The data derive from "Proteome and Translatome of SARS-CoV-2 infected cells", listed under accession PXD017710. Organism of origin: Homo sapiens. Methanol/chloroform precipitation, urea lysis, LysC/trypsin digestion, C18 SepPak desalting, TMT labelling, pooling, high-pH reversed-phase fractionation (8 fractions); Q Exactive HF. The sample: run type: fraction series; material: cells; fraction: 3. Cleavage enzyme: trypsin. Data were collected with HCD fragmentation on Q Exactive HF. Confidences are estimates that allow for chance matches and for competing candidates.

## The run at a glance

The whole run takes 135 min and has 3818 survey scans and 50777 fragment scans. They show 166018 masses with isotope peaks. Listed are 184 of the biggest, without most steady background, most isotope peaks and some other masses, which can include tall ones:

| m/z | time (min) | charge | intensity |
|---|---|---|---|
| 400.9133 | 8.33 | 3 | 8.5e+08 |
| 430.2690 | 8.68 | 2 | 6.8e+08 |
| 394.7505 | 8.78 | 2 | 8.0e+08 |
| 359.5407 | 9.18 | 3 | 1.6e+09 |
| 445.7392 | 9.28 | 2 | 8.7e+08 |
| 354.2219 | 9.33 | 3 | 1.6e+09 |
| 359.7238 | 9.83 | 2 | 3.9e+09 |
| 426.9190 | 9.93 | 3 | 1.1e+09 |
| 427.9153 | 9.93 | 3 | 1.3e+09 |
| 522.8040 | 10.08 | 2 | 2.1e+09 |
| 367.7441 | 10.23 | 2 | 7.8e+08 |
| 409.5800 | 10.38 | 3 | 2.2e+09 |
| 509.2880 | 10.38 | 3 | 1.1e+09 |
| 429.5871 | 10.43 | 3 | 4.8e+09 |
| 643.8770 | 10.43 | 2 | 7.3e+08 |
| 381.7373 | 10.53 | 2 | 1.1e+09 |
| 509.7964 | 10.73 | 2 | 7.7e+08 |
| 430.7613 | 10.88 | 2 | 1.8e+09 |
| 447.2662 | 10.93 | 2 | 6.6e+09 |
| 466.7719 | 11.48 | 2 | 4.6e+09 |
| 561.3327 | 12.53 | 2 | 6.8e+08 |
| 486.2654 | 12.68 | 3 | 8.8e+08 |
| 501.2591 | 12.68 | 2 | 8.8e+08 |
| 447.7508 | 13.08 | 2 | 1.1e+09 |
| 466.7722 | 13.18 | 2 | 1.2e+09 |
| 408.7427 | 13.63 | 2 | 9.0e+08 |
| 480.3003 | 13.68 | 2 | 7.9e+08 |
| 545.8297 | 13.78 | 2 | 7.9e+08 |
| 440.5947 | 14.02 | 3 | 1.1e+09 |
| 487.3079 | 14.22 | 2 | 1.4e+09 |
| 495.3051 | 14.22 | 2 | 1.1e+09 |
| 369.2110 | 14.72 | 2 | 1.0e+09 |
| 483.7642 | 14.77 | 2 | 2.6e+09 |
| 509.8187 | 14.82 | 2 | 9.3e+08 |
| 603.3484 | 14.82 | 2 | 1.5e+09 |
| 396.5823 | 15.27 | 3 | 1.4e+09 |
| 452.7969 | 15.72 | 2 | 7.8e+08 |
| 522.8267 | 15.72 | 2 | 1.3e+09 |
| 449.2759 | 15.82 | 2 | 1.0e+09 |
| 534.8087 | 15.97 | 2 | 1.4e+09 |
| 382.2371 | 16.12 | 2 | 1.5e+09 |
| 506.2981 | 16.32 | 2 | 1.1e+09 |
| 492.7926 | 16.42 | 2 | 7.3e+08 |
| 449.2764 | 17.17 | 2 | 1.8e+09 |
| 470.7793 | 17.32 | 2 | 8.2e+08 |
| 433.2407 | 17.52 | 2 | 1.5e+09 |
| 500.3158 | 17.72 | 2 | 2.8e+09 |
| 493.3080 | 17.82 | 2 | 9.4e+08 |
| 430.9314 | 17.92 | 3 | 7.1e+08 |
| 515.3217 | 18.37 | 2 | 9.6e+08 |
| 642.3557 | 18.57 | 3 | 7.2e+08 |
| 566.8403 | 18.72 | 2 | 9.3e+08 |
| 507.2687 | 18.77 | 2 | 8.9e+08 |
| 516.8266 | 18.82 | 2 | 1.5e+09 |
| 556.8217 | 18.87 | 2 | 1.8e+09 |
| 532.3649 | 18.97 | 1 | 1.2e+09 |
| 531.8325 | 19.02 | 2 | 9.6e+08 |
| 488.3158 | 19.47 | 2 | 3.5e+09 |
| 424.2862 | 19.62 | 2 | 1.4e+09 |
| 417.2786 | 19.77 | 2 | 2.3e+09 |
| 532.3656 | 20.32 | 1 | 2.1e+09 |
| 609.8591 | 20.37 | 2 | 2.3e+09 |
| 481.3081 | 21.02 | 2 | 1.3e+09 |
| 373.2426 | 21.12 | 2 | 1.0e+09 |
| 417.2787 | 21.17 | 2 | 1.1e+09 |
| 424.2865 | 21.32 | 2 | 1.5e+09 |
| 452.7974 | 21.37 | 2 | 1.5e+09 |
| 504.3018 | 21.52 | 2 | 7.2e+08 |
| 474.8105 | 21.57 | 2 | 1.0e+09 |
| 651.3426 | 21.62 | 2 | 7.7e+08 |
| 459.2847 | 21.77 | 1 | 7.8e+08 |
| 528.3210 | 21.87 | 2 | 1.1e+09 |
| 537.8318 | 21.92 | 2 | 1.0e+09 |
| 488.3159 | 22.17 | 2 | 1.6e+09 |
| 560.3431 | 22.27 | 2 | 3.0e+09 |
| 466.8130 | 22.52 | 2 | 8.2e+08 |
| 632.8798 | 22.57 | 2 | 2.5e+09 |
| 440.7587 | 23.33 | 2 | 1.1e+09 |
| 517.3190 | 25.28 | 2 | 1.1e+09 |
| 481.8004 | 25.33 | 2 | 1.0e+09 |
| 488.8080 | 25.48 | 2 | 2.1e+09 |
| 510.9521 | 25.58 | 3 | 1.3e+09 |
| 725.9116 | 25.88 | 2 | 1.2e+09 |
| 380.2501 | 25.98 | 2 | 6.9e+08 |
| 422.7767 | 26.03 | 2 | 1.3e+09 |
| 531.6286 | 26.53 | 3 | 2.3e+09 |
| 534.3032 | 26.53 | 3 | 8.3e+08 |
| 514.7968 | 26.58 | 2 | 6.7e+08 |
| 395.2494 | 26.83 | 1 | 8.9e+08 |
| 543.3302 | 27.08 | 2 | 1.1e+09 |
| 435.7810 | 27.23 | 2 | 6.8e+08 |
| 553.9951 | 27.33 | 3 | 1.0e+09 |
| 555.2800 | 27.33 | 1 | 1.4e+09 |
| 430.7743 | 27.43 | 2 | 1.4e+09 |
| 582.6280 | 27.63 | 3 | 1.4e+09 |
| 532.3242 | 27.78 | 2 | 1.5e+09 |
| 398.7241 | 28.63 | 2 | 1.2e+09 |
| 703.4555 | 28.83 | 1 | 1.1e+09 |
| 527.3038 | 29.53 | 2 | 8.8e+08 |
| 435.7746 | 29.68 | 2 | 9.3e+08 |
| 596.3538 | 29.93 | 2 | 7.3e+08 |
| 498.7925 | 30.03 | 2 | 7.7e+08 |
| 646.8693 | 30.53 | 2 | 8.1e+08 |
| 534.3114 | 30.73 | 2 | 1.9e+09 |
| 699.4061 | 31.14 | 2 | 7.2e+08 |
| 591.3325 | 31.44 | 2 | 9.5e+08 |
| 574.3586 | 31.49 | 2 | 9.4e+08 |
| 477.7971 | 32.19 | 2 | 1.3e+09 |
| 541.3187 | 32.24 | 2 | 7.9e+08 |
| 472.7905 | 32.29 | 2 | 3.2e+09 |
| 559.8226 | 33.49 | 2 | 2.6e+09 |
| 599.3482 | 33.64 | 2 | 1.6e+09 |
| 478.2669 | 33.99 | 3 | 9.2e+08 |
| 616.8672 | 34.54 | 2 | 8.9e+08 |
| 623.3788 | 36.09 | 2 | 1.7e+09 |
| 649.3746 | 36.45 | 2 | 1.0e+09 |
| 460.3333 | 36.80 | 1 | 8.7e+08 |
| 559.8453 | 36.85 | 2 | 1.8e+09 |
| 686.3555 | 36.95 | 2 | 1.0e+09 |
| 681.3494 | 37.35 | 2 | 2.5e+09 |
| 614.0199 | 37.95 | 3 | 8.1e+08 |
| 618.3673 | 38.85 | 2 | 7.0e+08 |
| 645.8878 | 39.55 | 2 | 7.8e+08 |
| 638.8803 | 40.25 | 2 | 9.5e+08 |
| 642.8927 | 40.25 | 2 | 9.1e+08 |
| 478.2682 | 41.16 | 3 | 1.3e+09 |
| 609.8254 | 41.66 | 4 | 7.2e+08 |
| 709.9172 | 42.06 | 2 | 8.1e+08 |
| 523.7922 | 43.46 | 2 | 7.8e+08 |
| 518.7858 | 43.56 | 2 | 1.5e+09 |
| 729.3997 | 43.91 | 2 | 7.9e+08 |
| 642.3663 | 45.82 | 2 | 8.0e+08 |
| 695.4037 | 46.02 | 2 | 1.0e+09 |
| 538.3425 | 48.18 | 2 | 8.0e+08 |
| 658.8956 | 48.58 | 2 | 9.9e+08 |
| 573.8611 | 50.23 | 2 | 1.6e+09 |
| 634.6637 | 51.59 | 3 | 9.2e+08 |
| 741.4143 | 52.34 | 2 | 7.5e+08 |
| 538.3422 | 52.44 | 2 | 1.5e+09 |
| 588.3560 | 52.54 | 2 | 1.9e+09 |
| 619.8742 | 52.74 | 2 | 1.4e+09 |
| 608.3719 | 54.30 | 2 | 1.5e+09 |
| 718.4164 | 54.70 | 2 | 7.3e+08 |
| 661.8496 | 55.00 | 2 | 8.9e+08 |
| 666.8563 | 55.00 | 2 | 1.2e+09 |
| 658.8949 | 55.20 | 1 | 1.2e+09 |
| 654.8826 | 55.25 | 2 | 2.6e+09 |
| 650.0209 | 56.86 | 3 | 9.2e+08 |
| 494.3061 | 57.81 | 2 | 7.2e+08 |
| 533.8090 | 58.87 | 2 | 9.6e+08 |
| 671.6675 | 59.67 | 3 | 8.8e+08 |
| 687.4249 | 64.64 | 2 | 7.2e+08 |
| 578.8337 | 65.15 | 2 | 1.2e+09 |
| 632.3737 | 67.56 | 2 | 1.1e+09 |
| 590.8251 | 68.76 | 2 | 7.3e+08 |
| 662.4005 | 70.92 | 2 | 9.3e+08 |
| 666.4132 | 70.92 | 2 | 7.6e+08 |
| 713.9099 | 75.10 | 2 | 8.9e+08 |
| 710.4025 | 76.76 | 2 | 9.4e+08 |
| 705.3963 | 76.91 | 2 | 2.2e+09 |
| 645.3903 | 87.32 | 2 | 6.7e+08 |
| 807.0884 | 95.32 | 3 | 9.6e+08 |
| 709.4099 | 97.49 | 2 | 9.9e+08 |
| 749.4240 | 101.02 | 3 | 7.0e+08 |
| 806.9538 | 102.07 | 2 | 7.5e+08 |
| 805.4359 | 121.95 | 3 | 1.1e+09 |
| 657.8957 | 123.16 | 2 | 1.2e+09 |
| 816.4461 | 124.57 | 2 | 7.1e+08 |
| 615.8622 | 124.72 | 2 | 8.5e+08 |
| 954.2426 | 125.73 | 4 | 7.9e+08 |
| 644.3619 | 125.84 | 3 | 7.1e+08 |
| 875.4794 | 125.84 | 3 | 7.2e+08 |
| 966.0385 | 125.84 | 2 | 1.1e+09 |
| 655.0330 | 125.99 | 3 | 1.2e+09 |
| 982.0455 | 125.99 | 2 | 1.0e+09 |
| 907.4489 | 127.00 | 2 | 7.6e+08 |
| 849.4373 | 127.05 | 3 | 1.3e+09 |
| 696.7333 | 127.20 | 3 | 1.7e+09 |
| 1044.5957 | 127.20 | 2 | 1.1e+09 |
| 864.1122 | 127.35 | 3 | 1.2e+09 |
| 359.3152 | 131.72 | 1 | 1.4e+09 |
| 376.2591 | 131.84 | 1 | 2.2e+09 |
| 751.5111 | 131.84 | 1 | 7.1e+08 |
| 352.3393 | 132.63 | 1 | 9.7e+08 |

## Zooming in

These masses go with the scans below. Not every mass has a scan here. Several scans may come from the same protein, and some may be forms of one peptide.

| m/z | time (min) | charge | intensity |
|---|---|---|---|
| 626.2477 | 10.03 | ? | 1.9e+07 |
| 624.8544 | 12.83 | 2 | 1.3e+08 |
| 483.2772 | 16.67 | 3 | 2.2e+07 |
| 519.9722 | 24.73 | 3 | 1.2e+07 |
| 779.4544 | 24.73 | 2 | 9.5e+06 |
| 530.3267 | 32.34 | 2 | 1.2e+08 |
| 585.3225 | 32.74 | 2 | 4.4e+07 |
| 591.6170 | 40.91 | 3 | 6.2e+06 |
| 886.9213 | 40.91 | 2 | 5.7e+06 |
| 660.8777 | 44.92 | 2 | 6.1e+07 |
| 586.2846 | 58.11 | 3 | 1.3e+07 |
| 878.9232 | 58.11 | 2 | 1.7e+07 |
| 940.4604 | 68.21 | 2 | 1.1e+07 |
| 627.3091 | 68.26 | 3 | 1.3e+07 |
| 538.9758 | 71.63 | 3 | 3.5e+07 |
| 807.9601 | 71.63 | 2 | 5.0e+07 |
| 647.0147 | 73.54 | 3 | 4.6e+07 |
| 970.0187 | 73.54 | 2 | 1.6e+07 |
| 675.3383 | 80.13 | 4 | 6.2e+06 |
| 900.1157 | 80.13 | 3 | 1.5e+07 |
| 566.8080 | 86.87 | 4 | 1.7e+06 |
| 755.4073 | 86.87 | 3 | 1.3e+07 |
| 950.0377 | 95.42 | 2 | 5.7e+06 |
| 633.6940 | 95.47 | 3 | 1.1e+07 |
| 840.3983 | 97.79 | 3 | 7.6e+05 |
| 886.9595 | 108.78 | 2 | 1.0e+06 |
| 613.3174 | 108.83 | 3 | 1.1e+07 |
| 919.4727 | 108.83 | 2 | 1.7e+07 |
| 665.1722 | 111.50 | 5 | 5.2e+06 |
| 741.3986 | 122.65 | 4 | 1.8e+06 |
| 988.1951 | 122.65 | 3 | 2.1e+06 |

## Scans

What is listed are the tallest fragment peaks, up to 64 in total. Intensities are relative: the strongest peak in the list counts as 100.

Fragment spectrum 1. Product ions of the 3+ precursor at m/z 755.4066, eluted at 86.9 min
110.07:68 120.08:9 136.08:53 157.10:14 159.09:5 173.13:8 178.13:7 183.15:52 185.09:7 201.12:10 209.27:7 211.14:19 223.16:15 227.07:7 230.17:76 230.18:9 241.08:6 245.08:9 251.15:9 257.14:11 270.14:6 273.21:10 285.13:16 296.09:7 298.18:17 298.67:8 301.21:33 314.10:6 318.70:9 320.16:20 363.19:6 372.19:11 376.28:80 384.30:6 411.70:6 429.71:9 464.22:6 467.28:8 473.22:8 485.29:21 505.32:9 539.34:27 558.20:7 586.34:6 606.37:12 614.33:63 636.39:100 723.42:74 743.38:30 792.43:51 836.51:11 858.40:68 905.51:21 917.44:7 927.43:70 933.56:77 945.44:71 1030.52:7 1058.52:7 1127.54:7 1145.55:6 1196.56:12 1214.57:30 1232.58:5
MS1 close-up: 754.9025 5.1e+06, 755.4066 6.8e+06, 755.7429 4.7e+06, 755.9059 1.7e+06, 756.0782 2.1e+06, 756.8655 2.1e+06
Putative IDs:
#1 [TMT6plex]-APSEEDSLSSVPISPYK[TMT6plex] 99%
Marked peaks:
376.28,y1+
539.34,y2+
636.39,y3+
318.70,y3++
723.42,y4+
836.51,y5+
933.56,y6+
467.28,y6++
301.21,b1+
485.29,b3+
614.33,b4+
743.38,b5+
858.40,b6+
945.44,b7+
1058.52,b8+
1145.55,b9+
1232.58,b10+
927.43,b7-H2O+
1127.54,b9-H2O+
1214.57,b10-H2O+
273.21,a1+
586.34,a4+
917.44,a7+
1030.52,a8+
157.10,int(PS-CO)
173.13,int(SL-CO)
183.15,int(PI-CO)
185.09,int(PS)
201.12,int(SL)
211.14,int(PI)
227.07,int(ED-H2O)
245.08,int(ED)
298.18,int(PIS)
558.20,int(PSEED)
136.08,immonium Y
230.17,cleaved tag

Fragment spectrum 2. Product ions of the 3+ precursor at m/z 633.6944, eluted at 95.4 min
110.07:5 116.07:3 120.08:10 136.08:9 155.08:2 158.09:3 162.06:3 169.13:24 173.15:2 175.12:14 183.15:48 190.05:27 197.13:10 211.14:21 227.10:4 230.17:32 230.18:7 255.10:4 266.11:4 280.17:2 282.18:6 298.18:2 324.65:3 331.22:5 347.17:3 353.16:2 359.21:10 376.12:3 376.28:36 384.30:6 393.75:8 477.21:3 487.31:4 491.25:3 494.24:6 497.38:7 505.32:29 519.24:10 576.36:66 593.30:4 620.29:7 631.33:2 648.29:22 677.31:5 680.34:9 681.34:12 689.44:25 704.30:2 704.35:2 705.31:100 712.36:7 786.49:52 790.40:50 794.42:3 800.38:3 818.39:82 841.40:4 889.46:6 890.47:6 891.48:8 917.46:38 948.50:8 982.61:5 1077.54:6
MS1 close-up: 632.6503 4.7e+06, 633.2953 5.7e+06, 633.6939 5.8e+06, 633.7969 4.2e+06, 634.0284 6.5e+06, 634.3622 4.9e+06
Putative IDs:
#1 [TMT6plex]-EC[Carbamidomethyl]EGIVPVPLAEK[TMT6plex] 99%
Marked peaks:
376.28,y1+
505.32,y2+
576.36,y3+
689.44,y4+
786.49,y5+
393.75,y5++
982.61,y7+
359.21,b1+
519.24,b2+
648.29,b3+
705.31,b4+
818.39,b5+
917.46,b6+
487.31,y2-H2O+
280.17,y3-NH3++
800.38,b5-H2O+
331.22,a1+
491.25,a2+
620.29,a3+
677.31,a4+
790.40,a5+
889.46,a6+
169.13,int(VP-CO)
183.15,int(PL-CO)
197.13,int(VP)
211.14,int(PL)
282.18,int(PLA)
230.17,cleaved tag
890.47,a6+ iso1

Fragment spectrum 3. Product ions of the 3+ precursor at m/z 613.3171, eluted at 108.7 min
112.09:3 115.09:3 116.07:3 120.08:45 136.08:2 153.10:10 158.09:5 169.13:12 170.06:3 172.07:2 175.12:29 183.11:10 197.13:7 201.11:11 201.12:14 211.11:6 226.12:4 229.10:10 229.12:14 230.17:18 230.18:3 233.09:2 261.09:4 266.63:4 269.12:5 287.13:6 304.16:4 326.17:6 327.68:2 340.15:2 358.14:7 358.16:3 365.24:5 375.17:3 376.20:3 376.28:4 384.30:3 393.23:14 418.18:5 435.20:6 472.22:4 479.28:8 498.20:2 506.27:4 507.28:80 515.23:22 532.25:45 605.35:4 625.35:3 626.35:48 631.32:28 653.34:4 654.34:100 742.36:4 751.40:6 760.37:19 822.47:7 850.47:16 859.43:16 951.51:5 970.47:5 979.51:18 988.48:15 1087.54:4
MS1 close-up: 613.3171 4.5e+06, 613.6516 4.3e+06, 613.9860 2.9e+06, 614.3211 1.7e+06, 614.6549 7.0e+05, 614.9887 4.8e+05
Putative IDs:
#1 [TMT6plex]-YNFPVEVEVPMER 99%
Marked peaks:
175.12,y1+
304.16,y2+
435.20,y3+
532.25,y4+
266.63,y4++
631.32,y5+
760.37,y6+
859.43,y7+
988.48,y8+
1087.54,y9+
393.23,b1+
507.28,b2+
654.34,b3+
751.40,b4+
850.47,b5+
979.51,b6+
158.09,y1-NH3+
287.13,y2-NH3+
418.18,y3-NH3+
515.23,y4-NH3+
742.36,y6-H2O+
970.47,y8-H2O+
365.24,a1+
479.28,a2+
626.35,a3+
822.47,a5+
951.51,a6+
169.13,int(PV-CO)
197.13,int(PV)
201.11,int(PM-CO)
201.12,int(VE-CO)
211.11,int(VE-H2O)
229.10,int(PM)
229.12,int(VE)
233.09,int(ME-CO)
261.09,int(ME)
326.17,int(PVE)
340.15,int(EVE-H2O)
358.14,int(PME)
358.16,int(EVE)
112.09,immonium R-NH3
120.08,immonium F
136.08,immonium Y
230.17,cleaved tag

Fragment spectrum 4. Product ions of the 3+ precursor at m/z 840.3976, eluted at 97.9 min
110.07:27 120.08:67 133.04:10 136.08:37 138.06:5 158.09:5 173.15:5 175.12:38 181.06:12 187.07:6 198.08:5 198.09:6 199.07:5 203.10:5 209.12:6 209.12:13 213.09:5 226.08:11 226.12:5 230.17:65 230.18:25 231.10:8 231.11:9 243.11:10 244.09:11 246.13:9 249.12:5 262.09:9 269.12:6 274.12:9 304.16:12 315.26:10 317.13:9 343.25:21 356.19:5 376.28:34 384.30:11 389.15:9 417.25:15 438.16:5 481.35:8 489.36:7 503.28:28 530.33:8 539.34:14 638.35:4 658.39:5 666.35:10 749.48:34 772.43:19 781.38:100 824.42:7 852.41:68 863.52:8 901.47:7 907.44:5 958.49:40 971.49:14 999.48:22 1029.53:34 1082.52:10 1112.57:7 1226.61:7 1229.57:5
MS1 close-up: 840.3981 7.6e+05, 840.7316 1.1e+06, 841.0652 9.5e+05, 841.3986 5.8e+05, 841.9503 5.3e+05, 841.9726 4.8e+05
Putative IDs:
#1 [TMT6plex]-LC[Carbamidomethyl]YDAFTENM[Oxidation]AGENQLLER 99%
Marked peaks:
175.12,y1+
304.16,y2+
417.25,y3+
530.33,y4+
658.39,y5+
772.43,y6+
901.47,y7+
958.49,y8+
1029.53,y9+
343.25,b1+
503.28,b2+
666.35,b3+
781.38,b4+
852.41,b5+
999.48,b6+
1229.57,b8+
158.09,y1-NH3+
1112.57,y10-CH4SO+
1226.61,y11-CH4SO+
1082.52,b7-H2O+
315.26,a1+
638.35,a3+
824.42,a5+
971.49,a6+
187.07,int(DA)
203.10,int(TE-CO)
213.09,int(TE-H2O)
226.08,int(EN-H2O)
231.10,int(TE)
231.11,int(FT-H2O)
243.11,int(NQ)
244.09,int(EN)
249.12,int(FT)
262.09,int(NM[Oxidation])
356.19,int(NQL)
120.08,immonium F
133.04,immonium C(cam)
136.08,immonium Y
230.17,cleaved tag

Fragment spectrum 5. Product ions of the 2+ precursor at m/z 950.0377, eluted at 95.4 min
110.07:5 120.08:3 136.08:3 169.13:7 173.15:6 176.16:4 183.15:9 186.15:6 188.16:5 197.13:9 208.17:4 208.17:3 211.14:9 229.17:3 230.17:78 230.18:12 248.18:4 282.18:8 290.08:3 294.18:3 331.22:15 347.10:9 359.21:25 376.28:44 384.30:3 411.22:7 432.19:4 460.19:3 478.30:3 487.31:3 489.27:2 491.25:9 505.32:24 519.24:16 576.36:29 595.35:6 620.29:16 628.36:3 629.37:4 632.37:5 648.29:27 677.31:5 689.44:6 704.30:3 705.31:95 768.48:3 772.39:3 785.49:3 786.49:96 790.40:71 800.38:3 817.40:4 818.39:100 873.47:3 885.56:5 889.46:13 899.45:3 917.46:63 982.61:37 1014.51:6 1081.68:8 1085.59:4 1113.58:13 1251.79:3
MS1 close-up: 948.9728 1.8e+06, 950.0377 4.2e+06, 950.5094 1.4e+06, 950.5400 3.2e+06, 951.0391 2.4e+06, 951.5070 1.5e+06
The same neutral mass as scan 2, in a different charge state and at about the same time. Shared peaks include that scan's b5+, b6+, y1+, y2+, y3+, y4+, y5+ and y7+.
Putative IDs:
#1 [TMT6plex]-EC[Carbamidomethyl]EGIVPVPLAEK[TMT6plex] 99%
Marked peaks:
376.28,y1+
505.32,y2+
576.36,y3+
689.44,y4+
786.49,y5+
885.56,y6+
982.61,y7+
1081.68,y8+
1251.79,y10+
359.21,b1+
519.24,b2+
648.29,b3+
705.31,b4+
818.39,b5+
917.46,b6+
1014.51,b7+
1113.58,b8+
487.31,y2-H2O+
768.48,y5-H2O+
800.38,b5-H2O+
899.45,b6-H2O+
331.22,a1+
491.25,a2+
620.29,a3+
677.31,a4+
790.40,a5+
889.46,a6+
1085.59,a8+
169.13,int(VP-CO)
183.15,int(PL-CO)
197.13,int(VP)
211.14,int(PL)
282.18,int(PLA)
290.08,int(C[Carbamidomethyl]E)
294.18,int(PVP)
347.10,int(C[Carbamidomethyl]EG)
411.22,int(PLAE)
460.19,int(C[Carbamidomethyl]EGI)
478.30,int(PVPLA)
230.17,cleaved tag

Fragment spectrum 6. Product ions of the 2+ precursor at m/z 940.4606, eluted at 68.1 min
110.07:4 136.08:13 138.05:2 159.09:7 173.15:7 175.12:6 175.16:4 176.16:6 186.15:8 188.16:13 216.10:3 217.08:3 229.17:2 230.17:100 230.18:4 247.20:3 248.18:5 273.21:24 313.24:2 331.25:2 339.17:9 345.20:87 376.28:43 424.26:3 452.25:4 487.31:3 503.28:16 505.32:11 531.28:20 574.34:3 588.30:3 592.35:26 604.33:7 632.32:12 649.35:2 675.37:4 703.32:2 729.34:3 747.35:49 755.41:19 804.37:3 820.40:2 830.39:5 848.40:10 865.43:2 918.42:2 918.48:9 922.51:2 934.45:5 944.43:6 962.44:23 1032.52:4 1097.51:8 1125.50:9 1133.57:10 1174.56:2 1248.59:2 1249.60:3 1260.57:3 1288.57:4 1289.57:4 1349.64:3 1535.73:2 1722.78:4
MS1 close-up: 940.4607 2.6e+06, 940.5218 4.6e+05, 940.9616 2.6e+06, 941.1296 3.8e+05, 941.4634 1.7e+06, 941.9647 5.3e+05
Putative IDs:
#1 [TMT6plex]-DWTDTNYYSEK[TMT6plex] 99%
Marked peaks:
376.28,y1+
505.32,y2+
592.35,y3+
755.41,y4+
918.48,y5+
1032.52,y6+
1133.57,y7+
1248.59,y8+
1349.64,y9+
1535.73,y10+
345.20,b1+
531.28,b2+
632.32,b3+
747.35,b4+
848.40,b5+
962.44,b6+
1125.50,b7+
1288.57,b8+
487.31,y2-H2O+
574.34,y3-H2O+
729.34,b4-H2O+
830.39,b5-H2O+
944.43,b6-H2O+
503.28,a2+
604.33,a3+
820.40,a5+
934.45,a6+
1097.51,a7+
1260.57,a8+
216.10,int(TN)
217.08,int(TD)
136.08,immonium Y
159.09,immonium W
230.17,cleaved tag
1249.60,y8+ iso1
1289.57,b8+ iso1

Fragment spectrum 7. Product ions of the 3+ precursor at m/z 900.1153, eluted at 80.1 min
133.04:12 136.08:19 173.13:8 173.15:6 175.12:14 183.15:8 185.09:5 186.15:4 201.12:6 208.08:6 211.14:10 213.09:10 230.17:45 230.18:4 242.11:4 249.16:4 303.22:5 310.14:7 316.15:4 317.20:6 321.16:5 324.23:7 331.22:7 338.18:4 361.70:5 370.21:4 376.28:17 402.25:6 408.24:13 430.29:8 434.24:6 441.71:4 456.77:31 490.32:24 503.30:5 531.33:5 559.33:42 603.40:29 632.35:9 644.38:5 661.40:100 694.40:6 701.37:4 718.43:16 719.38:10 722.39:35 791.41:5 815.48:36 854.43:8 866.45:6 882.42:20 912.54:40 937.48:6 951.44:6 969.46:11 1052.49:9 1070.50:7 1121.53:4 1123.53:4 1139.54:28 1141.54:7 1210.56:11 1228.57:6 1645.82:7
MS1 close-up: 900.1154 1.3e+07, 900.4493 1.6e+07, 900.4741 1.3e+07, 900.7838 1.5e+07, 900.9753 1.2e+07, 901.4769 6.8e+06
Putative IDs:
#1 [TMT6plex]-SLEYC[Carbamidomethyl]STASIDSENPPDLNK[TMT6plex] 99%
Marked peaks:
376.28,y1+
490.32,y2+
603.40,y3+
718.43,y4+
815.48,y5+
408.24,y5++
912.54,y6+
456.77,y6++
317.20,b1+
430.29,b2+
559.33,b3+
722.39,b4+
882.42,b5+
969.46,b6+
1070.50,b7+
1141.54,b8+
1228.57,b9+
951.44,b6-H2O+
1052.49,b7-H2O+
1123.53,b8-H2O+
1210.56,b9-H2O+
531.33,a3+
694.40,a4+
854.43,a5+
173.13,int(SI-CO)
185.09,int(PD-CO)
201.12,int(SI)
213.09,int(PD)
310.14,int(PPD)
316.15,int(SID)
133.04,immonium C(cam)
136.08,immonium Y
230.17,cleaved tag

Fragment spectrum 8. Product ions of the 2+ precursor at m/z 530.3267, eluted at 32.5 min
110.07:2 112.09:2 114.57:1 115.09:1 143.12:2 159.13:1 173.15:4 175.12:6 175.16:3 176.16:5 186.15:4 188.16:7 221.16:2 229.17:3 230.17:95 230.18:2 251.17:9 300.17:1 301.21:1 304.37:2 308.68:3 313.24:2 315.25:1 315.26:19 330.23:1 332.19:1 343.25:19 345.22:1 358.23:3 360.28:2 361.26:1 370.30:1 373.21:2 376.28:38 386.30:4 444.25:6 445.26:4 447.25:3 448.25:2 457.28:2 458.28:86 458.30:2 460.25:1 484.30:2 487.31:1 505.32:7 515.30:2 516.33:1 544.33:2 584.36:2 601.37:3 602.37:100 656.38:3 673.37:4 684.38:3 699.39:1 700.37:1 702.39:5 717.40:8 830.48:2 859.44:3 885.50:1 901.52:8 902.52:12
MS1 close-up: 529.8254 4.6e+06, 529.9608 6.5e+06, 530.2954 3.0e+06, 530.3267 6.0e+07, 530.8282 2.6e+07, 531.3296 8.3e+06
Putative IDs: no confident match

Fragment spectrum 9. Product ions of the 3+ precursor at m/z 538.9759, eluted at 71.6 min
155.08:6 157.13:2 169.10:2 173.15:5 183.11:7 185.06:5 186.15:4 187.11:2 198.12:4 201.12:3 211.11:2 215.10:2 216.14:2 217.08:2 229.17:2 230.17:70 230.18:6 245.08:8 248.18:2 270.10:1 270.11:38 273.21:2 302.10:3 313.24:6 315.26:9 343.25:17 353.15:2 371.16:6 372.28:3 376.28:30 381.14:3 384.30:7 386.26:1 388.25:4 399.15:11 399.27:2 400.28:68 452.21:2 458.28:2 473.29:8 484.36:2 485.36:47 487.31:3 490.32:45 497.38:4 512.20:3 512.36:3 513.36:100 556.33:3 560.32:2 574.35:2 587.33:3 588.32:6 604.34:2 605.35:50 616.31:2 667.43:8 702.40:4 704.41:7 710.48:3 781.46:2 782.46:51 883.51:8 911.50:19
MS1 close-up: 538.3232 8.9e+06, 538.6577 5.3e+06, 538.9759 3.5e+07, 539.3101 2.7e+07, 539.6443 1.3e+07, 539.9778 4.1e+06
Putative IDs:
#1 [TMT6plex]-LGLPGDEVDNK[TMT6plex] 99%
Marked peaks:
376.28,y1+
490.32,y2+
605.35,y3+
704.41,y4+
343.25,b1+
400.28,b2+
513.36,b3+
667.43,b5+
782.46,b6+
911.50,b7+
473.29,y2-NH3+
587.33,y3-H2O+
588.32,y3-NH3+
315.26,a1+
372.28,a2+
485.36,a3+
883.51,a7+
155.08,int(PG)
187.11,int(VD-CO)
215.10,int(VD)
217.08,int(DE-CO)
245.08,int(DE)
270.11,int(PGD)
302.10,int(GDE)
399.15,int(PGDE)
230.17,cleaved tag

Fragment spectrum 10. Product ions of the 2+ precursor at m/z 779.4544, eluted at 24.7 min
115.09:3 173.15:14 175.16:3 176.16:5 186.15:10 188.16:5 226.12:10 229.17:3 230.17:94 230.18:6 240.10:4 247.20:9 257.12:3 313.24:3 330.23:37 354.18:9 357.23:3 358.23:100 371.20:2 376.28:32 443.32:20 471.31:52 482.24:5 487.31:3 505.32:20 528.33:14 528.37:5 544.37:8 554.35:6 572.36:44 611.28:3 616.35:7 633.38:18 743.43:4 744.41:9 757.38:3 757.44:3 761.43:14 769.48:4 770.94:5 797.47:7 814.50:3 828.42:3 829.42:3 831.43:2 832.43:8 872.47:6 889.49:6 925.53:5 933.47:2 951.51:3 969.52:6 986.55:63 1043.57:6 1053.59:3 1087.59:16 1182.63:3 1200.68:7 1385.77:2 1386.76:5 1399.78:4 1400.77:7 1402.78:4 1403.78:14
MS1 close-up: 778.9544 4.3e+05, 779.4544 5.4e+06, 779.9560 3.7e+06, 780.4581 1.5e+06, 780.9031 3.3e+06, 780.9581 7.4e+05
Putative IDs:
#1 [TMT6plex]-QITPQQQEK[TMT6plex] 99%
Marked peaks:
376.28,y1+
505.32,y2+
633.38,y3+
761.43,y4+
889.49,y5+
986.55,y6+
1087.59,y7+
1200.68,y8+
358.23,b1+
471.31,b2+
572.36,b3+
797.47,b5+
925.53,b6+
1053.59,b7+
1182.63,b8+
487.31,y2-H2O+
616.35,y3-NH3+
743.43,y4-H2O+
744.41,y4-NH3+
872.47,y5-NH3+
969.52,y6-NH3+
554.35,b3-H2O+
330.23,a1+
443.32,a2+
544.37,a3+
769.48,a5+
770.94,parent-NH3++
226.12,int(PQ)
257.12,int(QQ)
354.18,int(PQQ)
482.24,int(PQQQ)
611.28,int(PQQQE)
230.17,cleaved tag

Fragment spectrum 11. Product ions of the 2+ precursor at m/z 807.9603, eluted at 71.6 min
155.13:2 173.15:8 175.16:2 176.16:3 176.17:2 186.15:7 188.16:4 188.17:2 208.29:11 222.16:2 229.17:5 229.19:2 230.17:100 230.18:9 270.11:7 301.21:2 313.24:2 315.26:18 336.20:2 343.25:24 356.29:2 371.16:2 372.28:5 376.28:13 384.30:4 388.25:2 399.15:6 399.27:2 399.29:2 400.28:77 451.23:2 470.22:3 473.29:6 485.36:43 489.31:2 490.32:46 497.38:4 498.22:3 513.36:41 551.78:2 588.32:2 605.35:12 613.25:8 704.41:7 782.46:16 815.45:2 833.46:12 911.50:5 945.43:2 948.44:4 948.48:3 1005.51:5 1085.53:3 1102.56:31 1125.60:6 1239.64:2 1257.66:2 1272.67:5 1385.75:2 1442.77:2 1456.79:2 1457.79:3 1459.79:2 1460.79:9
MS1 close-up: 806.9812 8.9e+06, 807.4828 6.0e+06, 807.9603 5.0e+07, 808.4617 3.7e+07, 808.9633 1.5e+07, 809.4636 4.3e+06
The same neutral mass as scan 9, in a different charge state and at about the same time. The peaks in common include scan 9's b2+, b3+, b6+, b7+, y1+, y2+, y3+ and y4+.
Putative IDs:
#1 [TMT6plex]-LGLPGDEVDNK[TMT6plex] 99%
Marked peaks:
376.28,y1+
490.32,y2+
605.35,y3+
704.41,y4+
833.46,y5+
948.48,y6+
1005.51,y7+
1102.56,y8+
551.78,y8++
1272.67,y10+
343.25,b1+
400.28,b2+
513.36,b3+
782.46,b6+
911.50,b7+
1125.60,b9+
1239.64,b10+
473.29,y2-NH3+
588.32,y3-NH3+
815.45,y5-H2O+
1085.53,y8-NH3+
315.26,a1+
372.28,a2+
485.36,a3+
270.11,int(PGD)
399.15,int(PGDE)
498.22,int(PGDEV)
613.25,int(PGDEVD)
230.17,cleaved tag

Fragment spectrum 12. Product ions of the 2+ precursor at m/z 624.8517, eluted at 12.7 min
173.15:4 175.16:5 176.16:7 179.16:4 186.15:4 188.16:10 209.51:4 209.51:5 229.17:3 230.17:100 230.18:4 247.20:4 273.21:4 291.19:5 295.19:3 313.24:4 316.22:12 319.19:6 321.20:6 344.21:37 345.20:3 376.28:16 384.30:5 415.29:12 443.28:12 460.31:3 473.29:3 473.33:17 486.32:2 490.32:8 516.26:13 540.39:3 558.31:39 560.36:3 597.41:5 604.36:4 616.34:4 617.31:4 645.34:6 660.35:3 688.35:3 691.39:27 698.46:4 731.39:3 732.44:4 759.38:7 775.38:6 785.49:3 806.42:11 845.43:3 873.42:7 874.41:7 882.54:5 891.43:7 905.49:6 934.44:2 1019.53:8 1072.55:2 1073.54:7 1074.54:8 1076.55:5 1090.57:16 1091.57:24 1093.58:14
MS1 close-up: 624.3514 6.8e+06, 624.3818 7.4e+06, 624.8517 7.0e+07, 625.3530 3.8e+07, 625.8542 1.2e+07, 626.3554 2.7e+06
Putative IDs:
#1 [TMT6plex]-NVDSNNK[TMT6plex] 99%
Marked peaks:
376.28,y1+
490.32,y2+
604.36,y3+
691.39,y4+
806.42,y5+
905.49,y6+
344.21,b1+
443.28,b2+
558.31,b3+
645.34,b4+
759.38,b5+
873.42,b6+
473.29,y2-NH3+
316.22,a1+
415.29,a2+
731.39,a5+
845.43,a6+
616.34,parent-NH3++
230.17,cleaved tag
Probable co-eluting peptide: [TMT6plex]-NGDTASPK[TMT6plex], 2+, precursor 624.35. Ions: y2+ 473.33, b3+ 516.26, y3+ 560.36, b4+ 617.31, b5+ 688.35, y5+ 732.44, b6+ 775.38

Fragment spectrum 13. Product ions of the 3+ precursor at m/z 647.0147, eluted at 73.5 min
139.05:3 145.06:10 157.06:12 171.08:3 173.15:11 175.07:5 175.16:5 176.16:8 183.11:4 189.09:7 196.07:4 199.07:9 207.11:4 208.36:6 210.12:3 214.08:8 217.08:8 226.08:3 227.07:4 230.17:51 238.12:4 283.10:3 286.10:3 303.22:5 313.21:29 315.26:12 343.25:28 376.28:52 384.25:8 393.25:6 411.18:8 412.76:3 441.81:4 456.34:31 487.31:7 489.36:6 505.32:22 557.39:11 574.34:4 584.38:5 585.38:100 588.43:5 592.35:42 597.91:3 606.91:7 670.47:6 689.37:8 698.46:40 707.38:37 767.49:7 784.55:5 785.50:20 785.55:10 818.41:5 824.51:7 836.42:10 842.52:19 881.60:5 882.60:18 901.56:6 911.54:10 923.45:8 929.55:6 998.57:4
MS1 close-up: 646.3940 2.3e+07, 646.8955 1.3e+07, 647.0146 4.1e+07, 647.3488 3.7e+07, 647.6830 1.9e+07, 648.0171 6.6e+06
Putative IDs:
#1 [TMT6plex]-ILELSGSSSEDSEK[TMT6plex] 99%
Marked peaks:
376.28,y1+
505.32,y2+
592.35,y3+
707.38,y4+
836.42,y5+
923.45,y6+
343.25,b1+
456.34,b2+
585.38,b3+
698.46,b4+
785.50,b5+
842.52,b6+
929.55,b7+
487.31,y2-H2O+
574.34,y3-H2O+
689.37,y4-H2O+
818.41,y5-H2O+
767.49,b5-H2O+
824.51,b6-H2O+
911.54,b7-H2O+
998.57,b8-H2O+
315.26,a1+
557.39,a3+
670.47,a4+
901.56,a7+
145.06,int(SG)
157.06,int(SS-H2O)
175.07,int(SS)
189.09,int(SE-CO)
199.07,int(SE-H2O)
217.08,int(SE)
230.17,cleaved tag

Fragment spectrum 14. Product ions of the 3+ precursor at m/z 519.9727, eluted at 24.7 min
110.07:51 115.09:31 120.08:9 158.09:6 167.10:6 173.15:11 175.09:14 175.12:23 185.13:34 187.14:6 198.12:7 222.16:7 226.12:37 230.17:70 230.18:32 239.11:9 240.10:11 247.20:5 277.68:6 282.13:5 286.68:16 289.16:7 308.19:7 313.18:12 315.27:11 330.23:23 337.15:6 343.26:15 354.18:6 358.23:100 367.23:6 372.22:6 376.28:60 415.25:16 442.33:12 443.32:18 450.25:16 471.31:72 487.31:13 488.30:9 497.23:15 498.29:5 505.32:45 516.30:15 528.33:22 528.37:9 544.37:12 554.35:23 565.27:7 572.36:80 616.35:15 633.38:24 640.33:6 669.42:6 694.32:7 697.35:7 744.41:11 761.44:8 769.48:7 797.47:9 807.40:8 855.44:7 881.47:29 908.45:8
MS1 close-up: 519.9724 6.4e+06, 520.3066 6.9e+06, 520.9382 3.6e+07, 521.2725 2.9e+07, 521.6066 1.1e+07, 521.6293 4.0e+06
Same neutral mass as scan 10, in a different charge state and at about the same time. Recurring here: that scan's b1+, b2+, b3+, b5+, y1+, y2+, y3+ and y4+.
Putative IDs:
#1 [TMT6plex]-QITPQQQEK[TMT6plex] 99%
Marked peaks:
376.28,y1+
505.32,y2+
633.38,y3+
761.44,y4+
358.23,b1+
471.31,b2+
572.36,b3+
669.42,b4+
797.47,b5+
487.31,y2-H2O+
616.35,y3-NH3+
308.19,y3-H2O++
744.41,y4-NH3+
372.22,y4-H2O++
554.35,b3-H2O+
330.23,a1+
443.32,a2+
544.37,a3+
769.48,a5+
198.12,int(PQ-CO)
226.12,int(PQ)
354.18,int(PQQ)
230.17,cleaved tag
Probable co-eluting peptide: [TMT6plex]-GQTHTLEDFQR, 3+, precursor 520.94. Ions: y1+ 175.12, b2+ 415.25, y3+ 450.25, b3+ 516.30, y4+ 565.27, y5+ 694.32, y6+ 807.40, y7+ 908.45

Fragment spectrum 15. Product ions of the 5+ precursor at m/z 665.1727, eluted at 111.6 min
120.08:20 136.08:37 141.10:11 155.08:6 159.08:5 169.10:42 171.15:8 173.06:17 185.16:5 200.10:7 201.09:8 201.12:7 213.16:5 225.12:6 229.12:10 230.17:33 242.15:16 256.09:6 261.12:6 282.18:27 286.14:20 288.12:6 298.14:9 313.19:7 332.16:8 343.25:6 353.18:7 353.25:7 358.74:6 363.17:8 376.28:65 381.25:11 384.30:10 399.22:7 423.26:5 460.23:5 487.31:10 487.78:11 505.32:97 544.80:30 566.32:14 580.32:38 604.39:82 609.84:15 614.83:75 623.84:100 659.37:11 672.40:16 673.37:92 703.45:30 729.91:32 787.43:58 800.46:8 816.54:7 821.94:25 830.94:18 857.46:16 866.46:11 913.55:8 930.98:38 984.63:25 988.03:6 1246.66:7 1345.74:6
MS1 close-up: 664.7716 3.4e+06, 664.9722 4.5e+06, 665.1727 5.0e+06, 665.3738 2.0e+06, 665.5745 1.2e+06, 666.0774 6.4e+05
Putative IDs:
#1 [TMT6plex]-K[TMT6plex]EEENASVIDSAELQAYPALVVEK[TMT6plex] as its M+2 isotope 99%
Marked peaks:
376.28,y1+
505.32,y2+
604.39,y3+
703.45,y4+
816.54,y5+
984.63,y7+
358.74,b2++
423.26,b3++
487.78,b4++
544.80,b5++
580.32,b6++
1246.66,b7+
623.84,b7++
1345.74,b8+
673.37,b8++
729.91,b9++
787.43,b10++
830.94,b11++
866.46,b12++
930.98,b13++
487.31,y2-H2O+
614.83,b7-H2O++
821.94,b11-H2O++
857.46,b12-H2O++
141.10,int(PA-CO)
159.08,int(AS)
169.10,int(PA)
185.16,int(VI-CO)
200.10,int(QA)
201.09,int(AE)
201.12,int(ID-CO)
213.16,int(VI)
229.12,int(ID)
242.15,int(LQ)
261.12,int(YP)
282.18,int(PAL)
288.12,int(SAE)
313.19,int(LQA)
332.16,int(AYP)
363.17,int(QAY)
381.25,int(PALV)
136.08,immonium Y
230.17,cleaved tag

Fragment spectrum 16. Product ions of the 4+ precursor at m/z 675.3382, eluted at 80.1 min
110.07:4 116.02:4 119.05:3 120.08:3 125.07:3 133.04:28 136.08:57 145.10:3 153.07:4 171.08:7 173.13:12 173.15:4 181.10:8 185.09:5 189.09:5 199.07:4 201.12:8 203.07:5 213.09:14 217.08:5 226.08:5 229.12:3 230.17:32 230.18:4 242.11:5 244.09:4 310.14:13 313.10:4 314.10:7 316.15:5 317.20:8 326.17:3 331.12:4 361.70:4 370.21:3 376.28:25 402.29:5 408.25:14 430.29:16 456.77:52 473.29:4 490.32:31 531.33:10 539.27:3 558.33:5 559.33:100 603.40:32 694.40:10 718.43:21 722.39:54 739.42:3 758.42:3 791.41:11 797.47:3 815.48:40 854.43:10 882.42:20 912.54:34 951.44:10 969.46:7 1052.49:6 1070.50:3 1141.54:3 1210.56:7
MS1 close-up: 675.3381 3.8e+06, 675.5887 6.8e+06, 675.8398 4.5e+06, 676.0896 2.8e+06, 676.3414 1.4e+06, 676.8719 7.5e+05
Same neutral mass as scan 7, at another charge and at about the same time. The peaks in common include that scan's y1+, y2+, y3+, y4+, y5+, y5++, y6+ and y6++.
Putative IDs:
#1 [TMT6plex]-SLEYC[Carbamidomethyl]STASIDSENPPDLNK[TMT6plex] 99%
Marked peaks:
376.28,y1+
490.32,y2+
603.40,y3+
718.43,y4+
815.48,y5+
408.25,y5++
912.54,y6+
456.77,y6++
317.20,b1+
430.29,b2+
559.33,b3+
722.39,b4+
882.42,b5+
969.46,b6+
1070.50,b7+
1141.54,b8+
473.29,y2-NH3+
797.47,y5-H2O+
951.44,b6-H2O+
1052.49,b7-H2O+
1210.56,b9-H2O+
402.29,a2+
531.33,a3+
694.40,a4+
854.43,a5+
171.08,int(ST-H2O)
173.13,int(SI-CO)
185.09,int(PD-CO)
189.09,int(ST)
199.07,int(SE-H2O)
201.12,int(SI)
203.07,int(DS)
213.09,int(PD)
217.08,int(SE)
226.08,int(EN-H2O)
229.12,int(ID)
244.09,int(EN)
310.14,int(PPD)
316.15,int(SID)
326.17,int(PDL)
331.12,int(SEN)
133.04,immonium C(cam)
136.08,immonium Y
230.17,cleaved tag

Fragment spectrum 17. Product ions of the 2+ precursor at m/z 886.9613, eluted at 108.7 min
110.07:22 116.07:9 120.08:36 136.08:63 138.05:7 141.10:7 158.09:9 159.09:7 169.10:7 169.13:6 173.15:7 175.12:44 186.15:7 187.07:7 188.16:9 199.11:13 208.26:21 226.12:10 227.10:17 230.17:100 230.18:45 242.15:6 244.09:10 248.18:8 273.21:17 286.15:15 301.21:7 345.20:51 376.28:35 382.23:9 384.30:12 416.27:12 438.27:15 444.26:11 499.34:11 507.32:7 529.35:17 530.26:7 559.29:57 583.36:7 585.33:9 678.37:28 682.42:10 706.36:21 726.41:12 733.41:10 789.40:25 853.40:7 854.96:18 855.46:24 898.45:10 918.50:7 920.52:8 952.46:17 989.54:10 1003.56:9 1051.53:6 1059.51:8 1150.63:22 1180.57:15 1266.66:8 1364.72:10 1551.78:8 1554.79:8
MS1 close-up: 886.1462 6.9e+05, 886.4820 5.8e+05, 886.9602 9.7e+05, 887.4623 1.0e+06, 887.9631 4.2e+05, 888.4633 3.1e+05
Putative IDs:
#1 [TMT6plex]-DVDFM[Oxidation]YVELIQR 98%
Marked peaks:
175.12,y1+
529.35,y4+
920.52,y7+
345.20,b1+
444.26,b2+
559.29,b3+
706.36,b4+
853.40,b5+
158.09,y1-NH3+
286.15,y2-NH3+
1003.56,y8-CH4SO+
1150.63,y9-CH4SO+
1364.72,y11-CH4SO+
789.40,b5-CH4SO+
952.46,b6-CH4SO+
1051.53,b7-CH4SO+
1180.57,b8-CH4SO+
416.27,a2+
678.37,a4+
854.96,parent-CH4SO++
120.08,immonium F
136.08,immonium Y
230.17,cleaved tag
855.46,parent-CH4SO++ iso1

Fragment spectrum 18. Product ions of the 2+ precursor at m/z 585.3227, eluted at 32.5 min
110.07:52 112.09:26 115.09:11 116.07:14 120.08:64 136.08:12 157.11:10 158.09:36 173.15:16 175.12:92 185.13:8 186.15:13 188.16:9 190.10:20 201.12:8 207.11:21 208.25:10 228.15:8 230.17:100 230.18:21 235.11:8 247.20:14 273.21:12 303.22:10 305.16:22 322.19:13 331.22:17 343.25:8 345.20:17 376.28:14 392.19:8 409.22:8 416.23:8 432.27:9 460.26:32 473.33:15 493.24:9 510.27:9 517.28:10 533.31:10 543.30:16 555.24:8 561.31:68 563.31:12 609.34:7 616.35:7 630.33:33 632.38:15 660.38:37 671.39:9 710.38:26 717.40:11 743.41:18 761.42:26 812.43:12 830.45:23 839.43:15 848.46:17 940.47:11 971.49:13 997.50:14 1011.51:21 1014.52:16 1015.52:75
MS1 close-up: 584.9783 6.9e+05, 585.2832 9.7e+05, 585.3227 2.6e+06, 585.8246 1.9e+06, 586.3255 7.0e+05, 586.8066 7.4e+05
Putative IDs:
#1 [TMT6plex]-TETVTSFR 99%
Marked peaks:
175.12,y1+
322.19,y2+
409.22,y3+
510.27,y4+
609.34,y5+
710.38,y6+
839.43,y7+
331.22,b1+
460.26,b2+
561.31,b3+
660.38,b4+
761.42,b5+
848.46,b6+
157.11,y1-H2O+
158.09,y1-NH3+
305.16,y2-NH3+
392.19,y3-NH3+
493.24,y4-NH3+
543.30,b3-H2O+
743.41,b5-H2O+
830.45,b6-H2O+
303.22,a1+
432.27,a2+
533.31,a3+
632.38,a4+
201.12,int(TV)
207.11,int(SF-CO)
235.11,int(SF)
112.09,immonium R-NH3
120.08,immonium F
230.17,cleaved tag

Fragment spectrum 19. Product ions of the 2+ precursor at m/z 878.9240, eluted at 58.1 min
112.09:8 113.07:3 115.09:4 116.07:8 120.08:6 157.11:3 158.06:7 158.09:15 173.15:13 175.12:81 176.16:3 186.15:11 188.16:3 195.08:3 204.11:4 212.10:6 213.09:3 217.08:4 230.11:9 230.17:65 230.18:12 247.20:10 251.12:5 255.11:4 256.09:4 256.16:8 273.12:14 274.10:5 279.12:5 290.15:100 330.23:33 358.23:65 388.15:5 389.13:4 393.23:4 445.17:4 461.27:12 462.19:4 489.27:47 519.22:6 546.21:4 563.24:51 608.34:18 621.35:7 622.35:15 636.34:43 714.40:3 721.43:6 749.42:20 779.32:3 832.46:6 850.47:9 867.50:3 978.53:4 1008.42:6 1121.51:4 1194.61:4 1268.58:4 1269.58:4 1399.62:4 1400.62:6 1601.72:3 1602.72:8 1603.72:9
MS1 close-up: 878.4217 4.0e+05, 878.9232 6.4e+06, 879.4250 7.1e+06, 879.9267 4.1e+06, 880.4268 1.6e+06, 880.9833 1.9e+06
Putative IDs:
#1 [TMT6plex]-QMFLTQTDTGDDR 99%
Marked peaks:
175.12,y1+
290.15,y2+
462.19,y4+
563.24,y5+
779.32,y7+
1008.42,y9+
1121.51,y10+
1268.58,y11+
1399.62,y12+
358.23,b1+
489.27,b2+
636.34,b3+
749.42,b4+
850.47,b5+
978.53,b6+
1194.61,b8+
157.11,y1-H2O+
158.09,y1-NH3+
273.12,y2-NH3+
388.15,y3-NH3+
445.17,y4-NH3+
546.21,y5-NH3+
832.46,b5-H2O+
330.23,a1+
461.27,a2+
608.34,a3+
721.43,a4+
212.10,int(TQ-H2O)
217.08,int(TD)
230.11,int(TQ)
251.12,int(MF-CO)
256.09,int(DTG-H2O)
274.10,int(DTG)
279.12,int(MF)
389.13,int(DTGD)
112.09,immonium R-NH3
120.08,immonium F
230.17,cleaved tag
1269.58,y11+ iso1
1400.62,y12+ iso1

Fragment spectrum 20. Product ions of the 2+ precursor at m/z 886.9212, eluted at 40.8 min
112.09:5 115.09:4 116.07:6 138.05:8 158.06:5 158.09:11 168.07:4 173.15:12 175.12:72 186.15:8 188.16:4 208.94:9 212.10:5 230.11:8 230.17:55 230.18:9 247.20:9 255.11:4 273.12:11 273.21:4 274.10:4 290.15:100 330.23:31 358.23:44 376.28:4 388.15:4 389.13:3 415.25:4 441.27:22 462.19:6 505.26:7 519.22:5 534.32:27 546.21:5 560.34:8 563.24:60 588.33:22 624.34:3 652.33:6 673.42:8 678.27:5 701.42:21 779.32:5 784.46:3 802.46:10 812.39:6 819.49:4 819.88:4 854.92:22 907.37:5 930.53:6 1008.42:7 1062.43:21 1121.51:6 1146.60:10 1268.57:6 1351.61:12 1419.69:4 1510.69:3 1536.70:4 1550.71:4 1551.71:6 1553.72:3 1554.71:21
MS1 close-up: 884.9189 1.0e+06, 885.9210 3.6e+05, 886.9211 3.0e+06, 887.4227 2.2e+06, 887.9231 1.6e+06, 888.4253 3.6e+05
Compared with scan 19, the neutral mass is about 15.99 Da heavier. The peaks in common include scan 19's y1+, y2+, y4+, y5+, y7+, y9+, y10+ and y11+. Moved by the same mass: that scan's b2+ to 505.26, b3+ to 652.33.
Putative IDs:
#1 [TMT6plex]-QM[Oxidation]FLTQTDTGDDR 99%
Marked peaks:
175.12,y1+
290.15,y2+
462.19,y4+
563.24,y5+
678.27,y6+
779.32,y7+
907.37,y8+
1008.42,y9+
1121.51,y10+
1268.57,y11+
358.23,b1+
505.26,b2+
652.33,b3+
158.09,y1-NH3+
273.12,y2-NH3+
388.15,y3-NH3+
546.21,y5-NH3+
1351.61,y12-CH4SO+
441.27,b2-CH4SO+
588.33,b3-CH4SO+
701.42,b4-CH4SO+
802.46,b5-CH4SO+
930.53,b6-CH4SO+
1146.60,b8-CH4SO+
1419.69,b11-CH4SO+
330.23,a1+
624.34,a3+
854.92,parent-CH4SO++
212.10,int(TQ-H2O)
230.11,int(TQ)
274.10,int(DTG)
389.13,int(DTGD)
112.09,immonium R-NH3
230.17,cleaved tag

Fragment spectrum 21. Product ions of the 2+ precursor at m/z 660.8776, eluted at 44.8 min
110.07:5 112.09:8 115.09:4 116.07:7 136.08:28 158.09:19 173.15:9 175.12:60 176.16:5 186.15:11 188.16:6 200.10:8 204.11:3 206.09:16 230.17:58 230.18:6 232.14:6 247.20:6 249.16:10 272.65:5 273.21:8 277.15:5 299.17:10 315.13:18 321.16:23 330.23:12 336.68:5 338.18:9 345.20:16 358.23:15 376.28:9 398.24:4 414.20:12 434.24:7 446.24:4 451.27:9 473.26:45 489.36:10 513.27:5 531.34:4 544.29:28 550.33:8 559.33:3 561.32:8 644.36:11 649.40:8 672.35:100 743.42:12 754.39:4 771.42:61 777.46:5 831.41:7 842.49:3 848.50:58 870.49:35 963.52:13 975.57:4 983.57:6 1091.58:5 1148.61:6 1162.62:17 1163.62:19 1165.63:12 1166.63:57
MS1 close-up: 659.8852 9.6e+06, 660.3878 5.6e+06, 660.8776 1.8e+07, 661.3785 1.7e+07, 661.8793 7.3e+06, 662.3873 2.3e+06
Putative IDs:
#1 [TMT6plex]-QDAQVVLYR 99%
Marked peaks:
175.12,y1+
338.18,y2+
451.27,y3+
550.33,y4+
649.40,y5+
777.46,y6+
848.50,y7+
963.52,y8+
358.23,b1+
473.26,b2+
544.29,b3+
672.35,b4+
771.42,b5+
870.49,b6+
983.57,b7+
158.09,y1-NH3+
321.16,y2-NH3+
434.24,y3-NH3+
754.39,b5-NH3+
330.23,a1+
644.36,a4+
743.42,a5+
842.49,a6+
200.10,int(AQ)
249.16,int(LY-CO)
277.15,int(LY)
299.17,int(AQV)
315.13,int(DAQ)
398.24,int(AQVV)
414.20,int(DAQV)
112.09,immonium R-NH3
136.08,immonium Y
230.17,cleaved tag

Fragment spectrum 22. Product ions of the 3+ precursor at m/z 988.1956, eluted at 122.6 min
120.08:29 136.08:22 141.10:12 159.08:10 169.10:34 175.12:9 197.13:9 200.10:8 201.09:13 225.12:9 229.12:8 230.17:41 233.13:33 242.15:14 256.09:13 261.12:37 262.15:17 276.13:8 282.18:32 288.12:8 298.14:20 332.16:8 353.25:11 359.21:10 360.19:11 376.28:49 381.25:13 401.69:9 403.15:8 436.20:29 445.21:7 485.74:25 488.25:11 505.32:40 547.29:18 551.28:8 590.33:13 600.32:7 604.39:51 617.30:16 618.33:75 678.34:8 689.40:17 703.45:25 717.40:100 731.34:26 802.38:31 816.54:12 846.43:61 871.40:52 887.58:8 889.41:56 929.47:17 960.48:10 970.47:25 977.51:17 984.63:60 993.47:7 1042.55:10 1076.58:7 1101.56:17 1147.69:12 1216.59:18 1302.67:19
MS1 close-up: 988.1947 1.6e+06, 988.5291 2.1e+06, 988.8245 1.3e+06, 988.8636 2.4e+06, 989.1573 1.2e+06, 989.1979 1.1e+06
Putative IDs:
#1 [TMT6plex]-EEENASVIDSAELQAYPALVVEK[TMT6plex] 99%
Marked peaks:
376.28,y1+
505.32,y2+
604.39,y3+
703.45,y4+
816.54,y5+
887.58,y6+
984.63,y7+
1147.69,y8+
359.21,b1+
488.25,b2+
617.30,b3+
731.34,b4+
802.38,b5+
889.41,b6+
1101.56,b8+
1216.59,b9+
871.40,b6-H2O+
970.47,b7-H2O+
282.18,int(PAL)
288.12,int(SAE)
332.16,int(AYP)
381.25,int(PALV)
403.15,int(DSAE)
136.08,immonium Y
230.17,cleaved tag

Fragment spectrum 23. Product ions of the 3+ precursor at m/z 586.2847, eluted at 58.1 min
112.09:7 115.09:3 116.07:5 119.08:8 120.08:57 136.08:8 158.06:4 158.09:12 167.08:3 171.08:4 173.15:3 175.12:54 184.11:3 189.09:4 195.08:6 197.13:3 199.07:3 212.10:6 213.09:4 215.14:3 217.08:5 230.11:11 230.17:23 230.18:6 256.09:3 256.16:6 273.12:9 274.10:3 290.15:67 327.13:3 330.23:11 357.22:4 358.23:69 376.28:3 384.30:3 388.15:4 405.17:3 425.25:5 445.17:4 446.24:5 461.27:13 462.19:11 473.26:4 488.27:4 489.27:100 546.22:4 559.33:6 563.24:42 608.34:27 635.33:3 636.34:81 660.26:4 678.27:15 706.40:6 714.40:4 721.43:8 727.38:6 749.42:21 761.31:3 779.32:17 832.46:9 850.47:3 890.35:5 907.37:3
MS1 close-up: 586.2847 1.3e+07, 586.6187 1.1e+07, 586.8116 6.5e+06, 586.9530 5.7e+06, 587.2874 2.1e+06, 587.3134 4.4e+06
The same neutral mass as scan 19, at another charge and at about the same time. Recurring here: that scan's b3+, b4+, b5+, y1+, y2+, y4+, y5+ and y7+.
Putative IDs:
#1 [TMT6plex]-QMFLTQTDTGDDR 99%
Marked peaks:
175.12,y1+
290.15,y2+
405.17,y3+
462.19,y4+
563.24,y5+
678.27,y6+
779.32,y7+
907.37,y8+
358.23,b1+
489.27,b2+
636.34,b3+
749.42,b4+
850.47,b5+
158.09,y1-NH3+
273.12,y2-NH3+
388.15,y3-NH3+
445.17,y4-NH3+
546.22,y5-NH3+
660.26,y6-H2O+
761.31,y7-H2O+
890.35,y8-NH3+
832.46,b5-H2O+
330.23,a1+
461.27,a2+
608.34,a3+
721.43,a4+
189.09,int(TD-CO)
197.13,int(LT-H2O)
199.07,int(TD-H2O)
212.10,int(TQ-H2O)
215.14,int(LT)
217.08,int(TD)
230.11,int(TQ)
256.09,int(DTG-H2O)
274.10,int(DTG)
112.09,immonium R-NH3
120.08,immonium F
230.17,cleaved tag

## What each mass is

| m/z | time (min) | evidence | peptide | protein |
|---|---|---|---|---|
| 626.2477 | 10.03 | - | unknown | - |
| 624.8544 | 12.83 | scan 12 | [TMT6plex]-NVDSNNK[TMT6plex] | PRKDC |
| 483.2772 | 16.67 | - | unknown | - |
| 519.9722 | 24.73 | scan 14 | [TMT6plex]-QITPQQQEK[TMT6plex] | PRKDC |
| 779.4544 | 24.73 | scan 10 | [TMT6plex]-QITPQQQEK[TMT6plex] | PRKDC |
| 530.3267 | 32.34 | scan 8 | unknown | - |
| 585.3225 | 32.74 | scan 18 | [TMT6plex]-TETVTSFR | PRKDC |
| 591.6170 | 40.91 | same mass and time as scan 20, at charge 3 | [TMT6plex]-QM[Oxidation]FLTQTDTGDDR | PRKDC |
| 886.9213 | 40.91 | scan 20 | [TMT6plex]-QM[Oxidation]FLTQTDTGDDR | PRKDC |
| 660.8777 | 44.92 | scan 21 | [TMT6plex]-QDAQVVLYR | PRKDC |
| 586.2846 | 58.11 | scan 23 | [TMT6plex]-QMFLTQTDTGDDR | PRKDC |
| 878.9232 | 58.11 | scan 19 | [TMT6plex]-QMFLTQTDTGDDR | PRKDC |
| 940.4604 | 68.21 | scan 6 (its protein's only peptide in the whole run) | [TMT6plex]-DWTDTNYYSEK[TMT6plex] | TSPAN6 (rests on one peptide) |
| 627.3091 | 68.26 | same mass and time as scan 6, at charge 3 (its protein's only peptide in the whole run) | [TMT6plex]-DWTDTNYYSEK[TMT6plex] | TSPAN6 (rests on one peptide) |
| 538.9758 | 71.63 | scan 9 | [TMT6plex]-LGLPGDEVDNK[TMT6plex] | PRKDC |
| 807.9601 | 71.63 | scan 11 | [TMT6plex]-LGLPGDEVDNK[TMT6plex] | PRKDC |
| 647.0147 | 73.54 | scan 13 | [TMT6plex]-ILELSGSSSEDSEK[TMT6plex] | PRKDC |
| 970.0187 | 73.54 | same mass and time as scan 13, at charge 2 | [TMT6plex]-ILELSGSSSEDSEK[TMT6plex] | PRKDC |
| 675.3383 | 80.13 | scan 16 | [TMT6plex]-SLEYC[Carbamidomethyl]STASIDSENPPDLNK[TMT6plex] | PRKDC |
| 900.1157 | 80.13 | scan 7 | [TMT6plex]-SLEYC[Carbamidomethyl]STASIDSENPPDLNK[TMT6plex] | PRKDC |
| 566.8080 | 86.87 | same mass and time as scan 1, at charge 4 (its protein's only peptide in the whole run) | [TMT6plex]-APSEEDSLSSVPISPYK[TMT6plex] | MRPS18B (rests on one peptide) |
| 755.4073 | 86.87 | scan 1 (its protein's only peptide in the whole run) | [TMT6plex]-APSEEDSLSSVPISPYK[TMT6plex] | MRPS18B (rests on one peptide) |
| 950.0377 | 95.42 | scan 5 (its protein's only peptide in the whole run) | [TMT6plex]-EC[Carbamidomethyl]EGIVPVPLAEK[TMT6plex] | MRPS6 (rests on one peptide) |
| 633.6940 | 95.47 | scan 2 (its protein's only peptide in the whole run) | [TMT6plex]-EC[Carbamidomethyl]EGIVPVPLAEK[TMT6plex] | MRPS6 (rests on one peptide) |
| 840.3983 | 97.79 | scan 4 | [TMT6plex]-LC[Carbamidomethyl]YDAFTENM[Oxidation]AGENQLLER | PRKDC |
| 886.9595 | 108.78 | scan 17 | [TMT6plex]-DVDFM[Oxidation]YVELIQR | PRKDC |
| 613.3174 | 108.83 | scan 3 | [TMT6plex]-YNFPVEVEVPMER | PRKDC |
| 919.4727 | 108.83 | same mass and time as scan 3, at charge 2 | [TMT6plex]-YNFPVEVEVPMER | PRKDC |
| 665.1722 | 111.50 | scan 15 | [TMT6plex]-K[TMT6plex]EEENASVIDSAELQAYPALVVEK[TMT6plex] as its M+2 isotope | PRKDC |
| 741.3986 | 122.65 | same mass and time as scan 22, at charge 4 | [TMT6plex]-EEENASVIDSAELQAYPALVVEK[TMT6plex] | PRKDC |
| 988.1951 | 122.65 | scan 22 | [TMT6plex]-EEENASVIDSAELQAYPALVVEK[TMT6plex] | PRKDC |

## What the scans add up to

- Scans 3, 4, 7, 9, 10, 11, 12, 13, 14, 15, 16, 17, 18, 19, 20, 21, 22 and 23: 13 peptides of DNA-dependent protein kinase catalytic subunit (PRKDC, P78527). These scans cover residues 351-357, 380-391, 394-406, 1043-1051, 1918-1936, 1988-2000, 2705-2715, 2765-2773, 3010-3029, 3359-3372, 3426-3449 and 3865-3872 of its 4128 residues.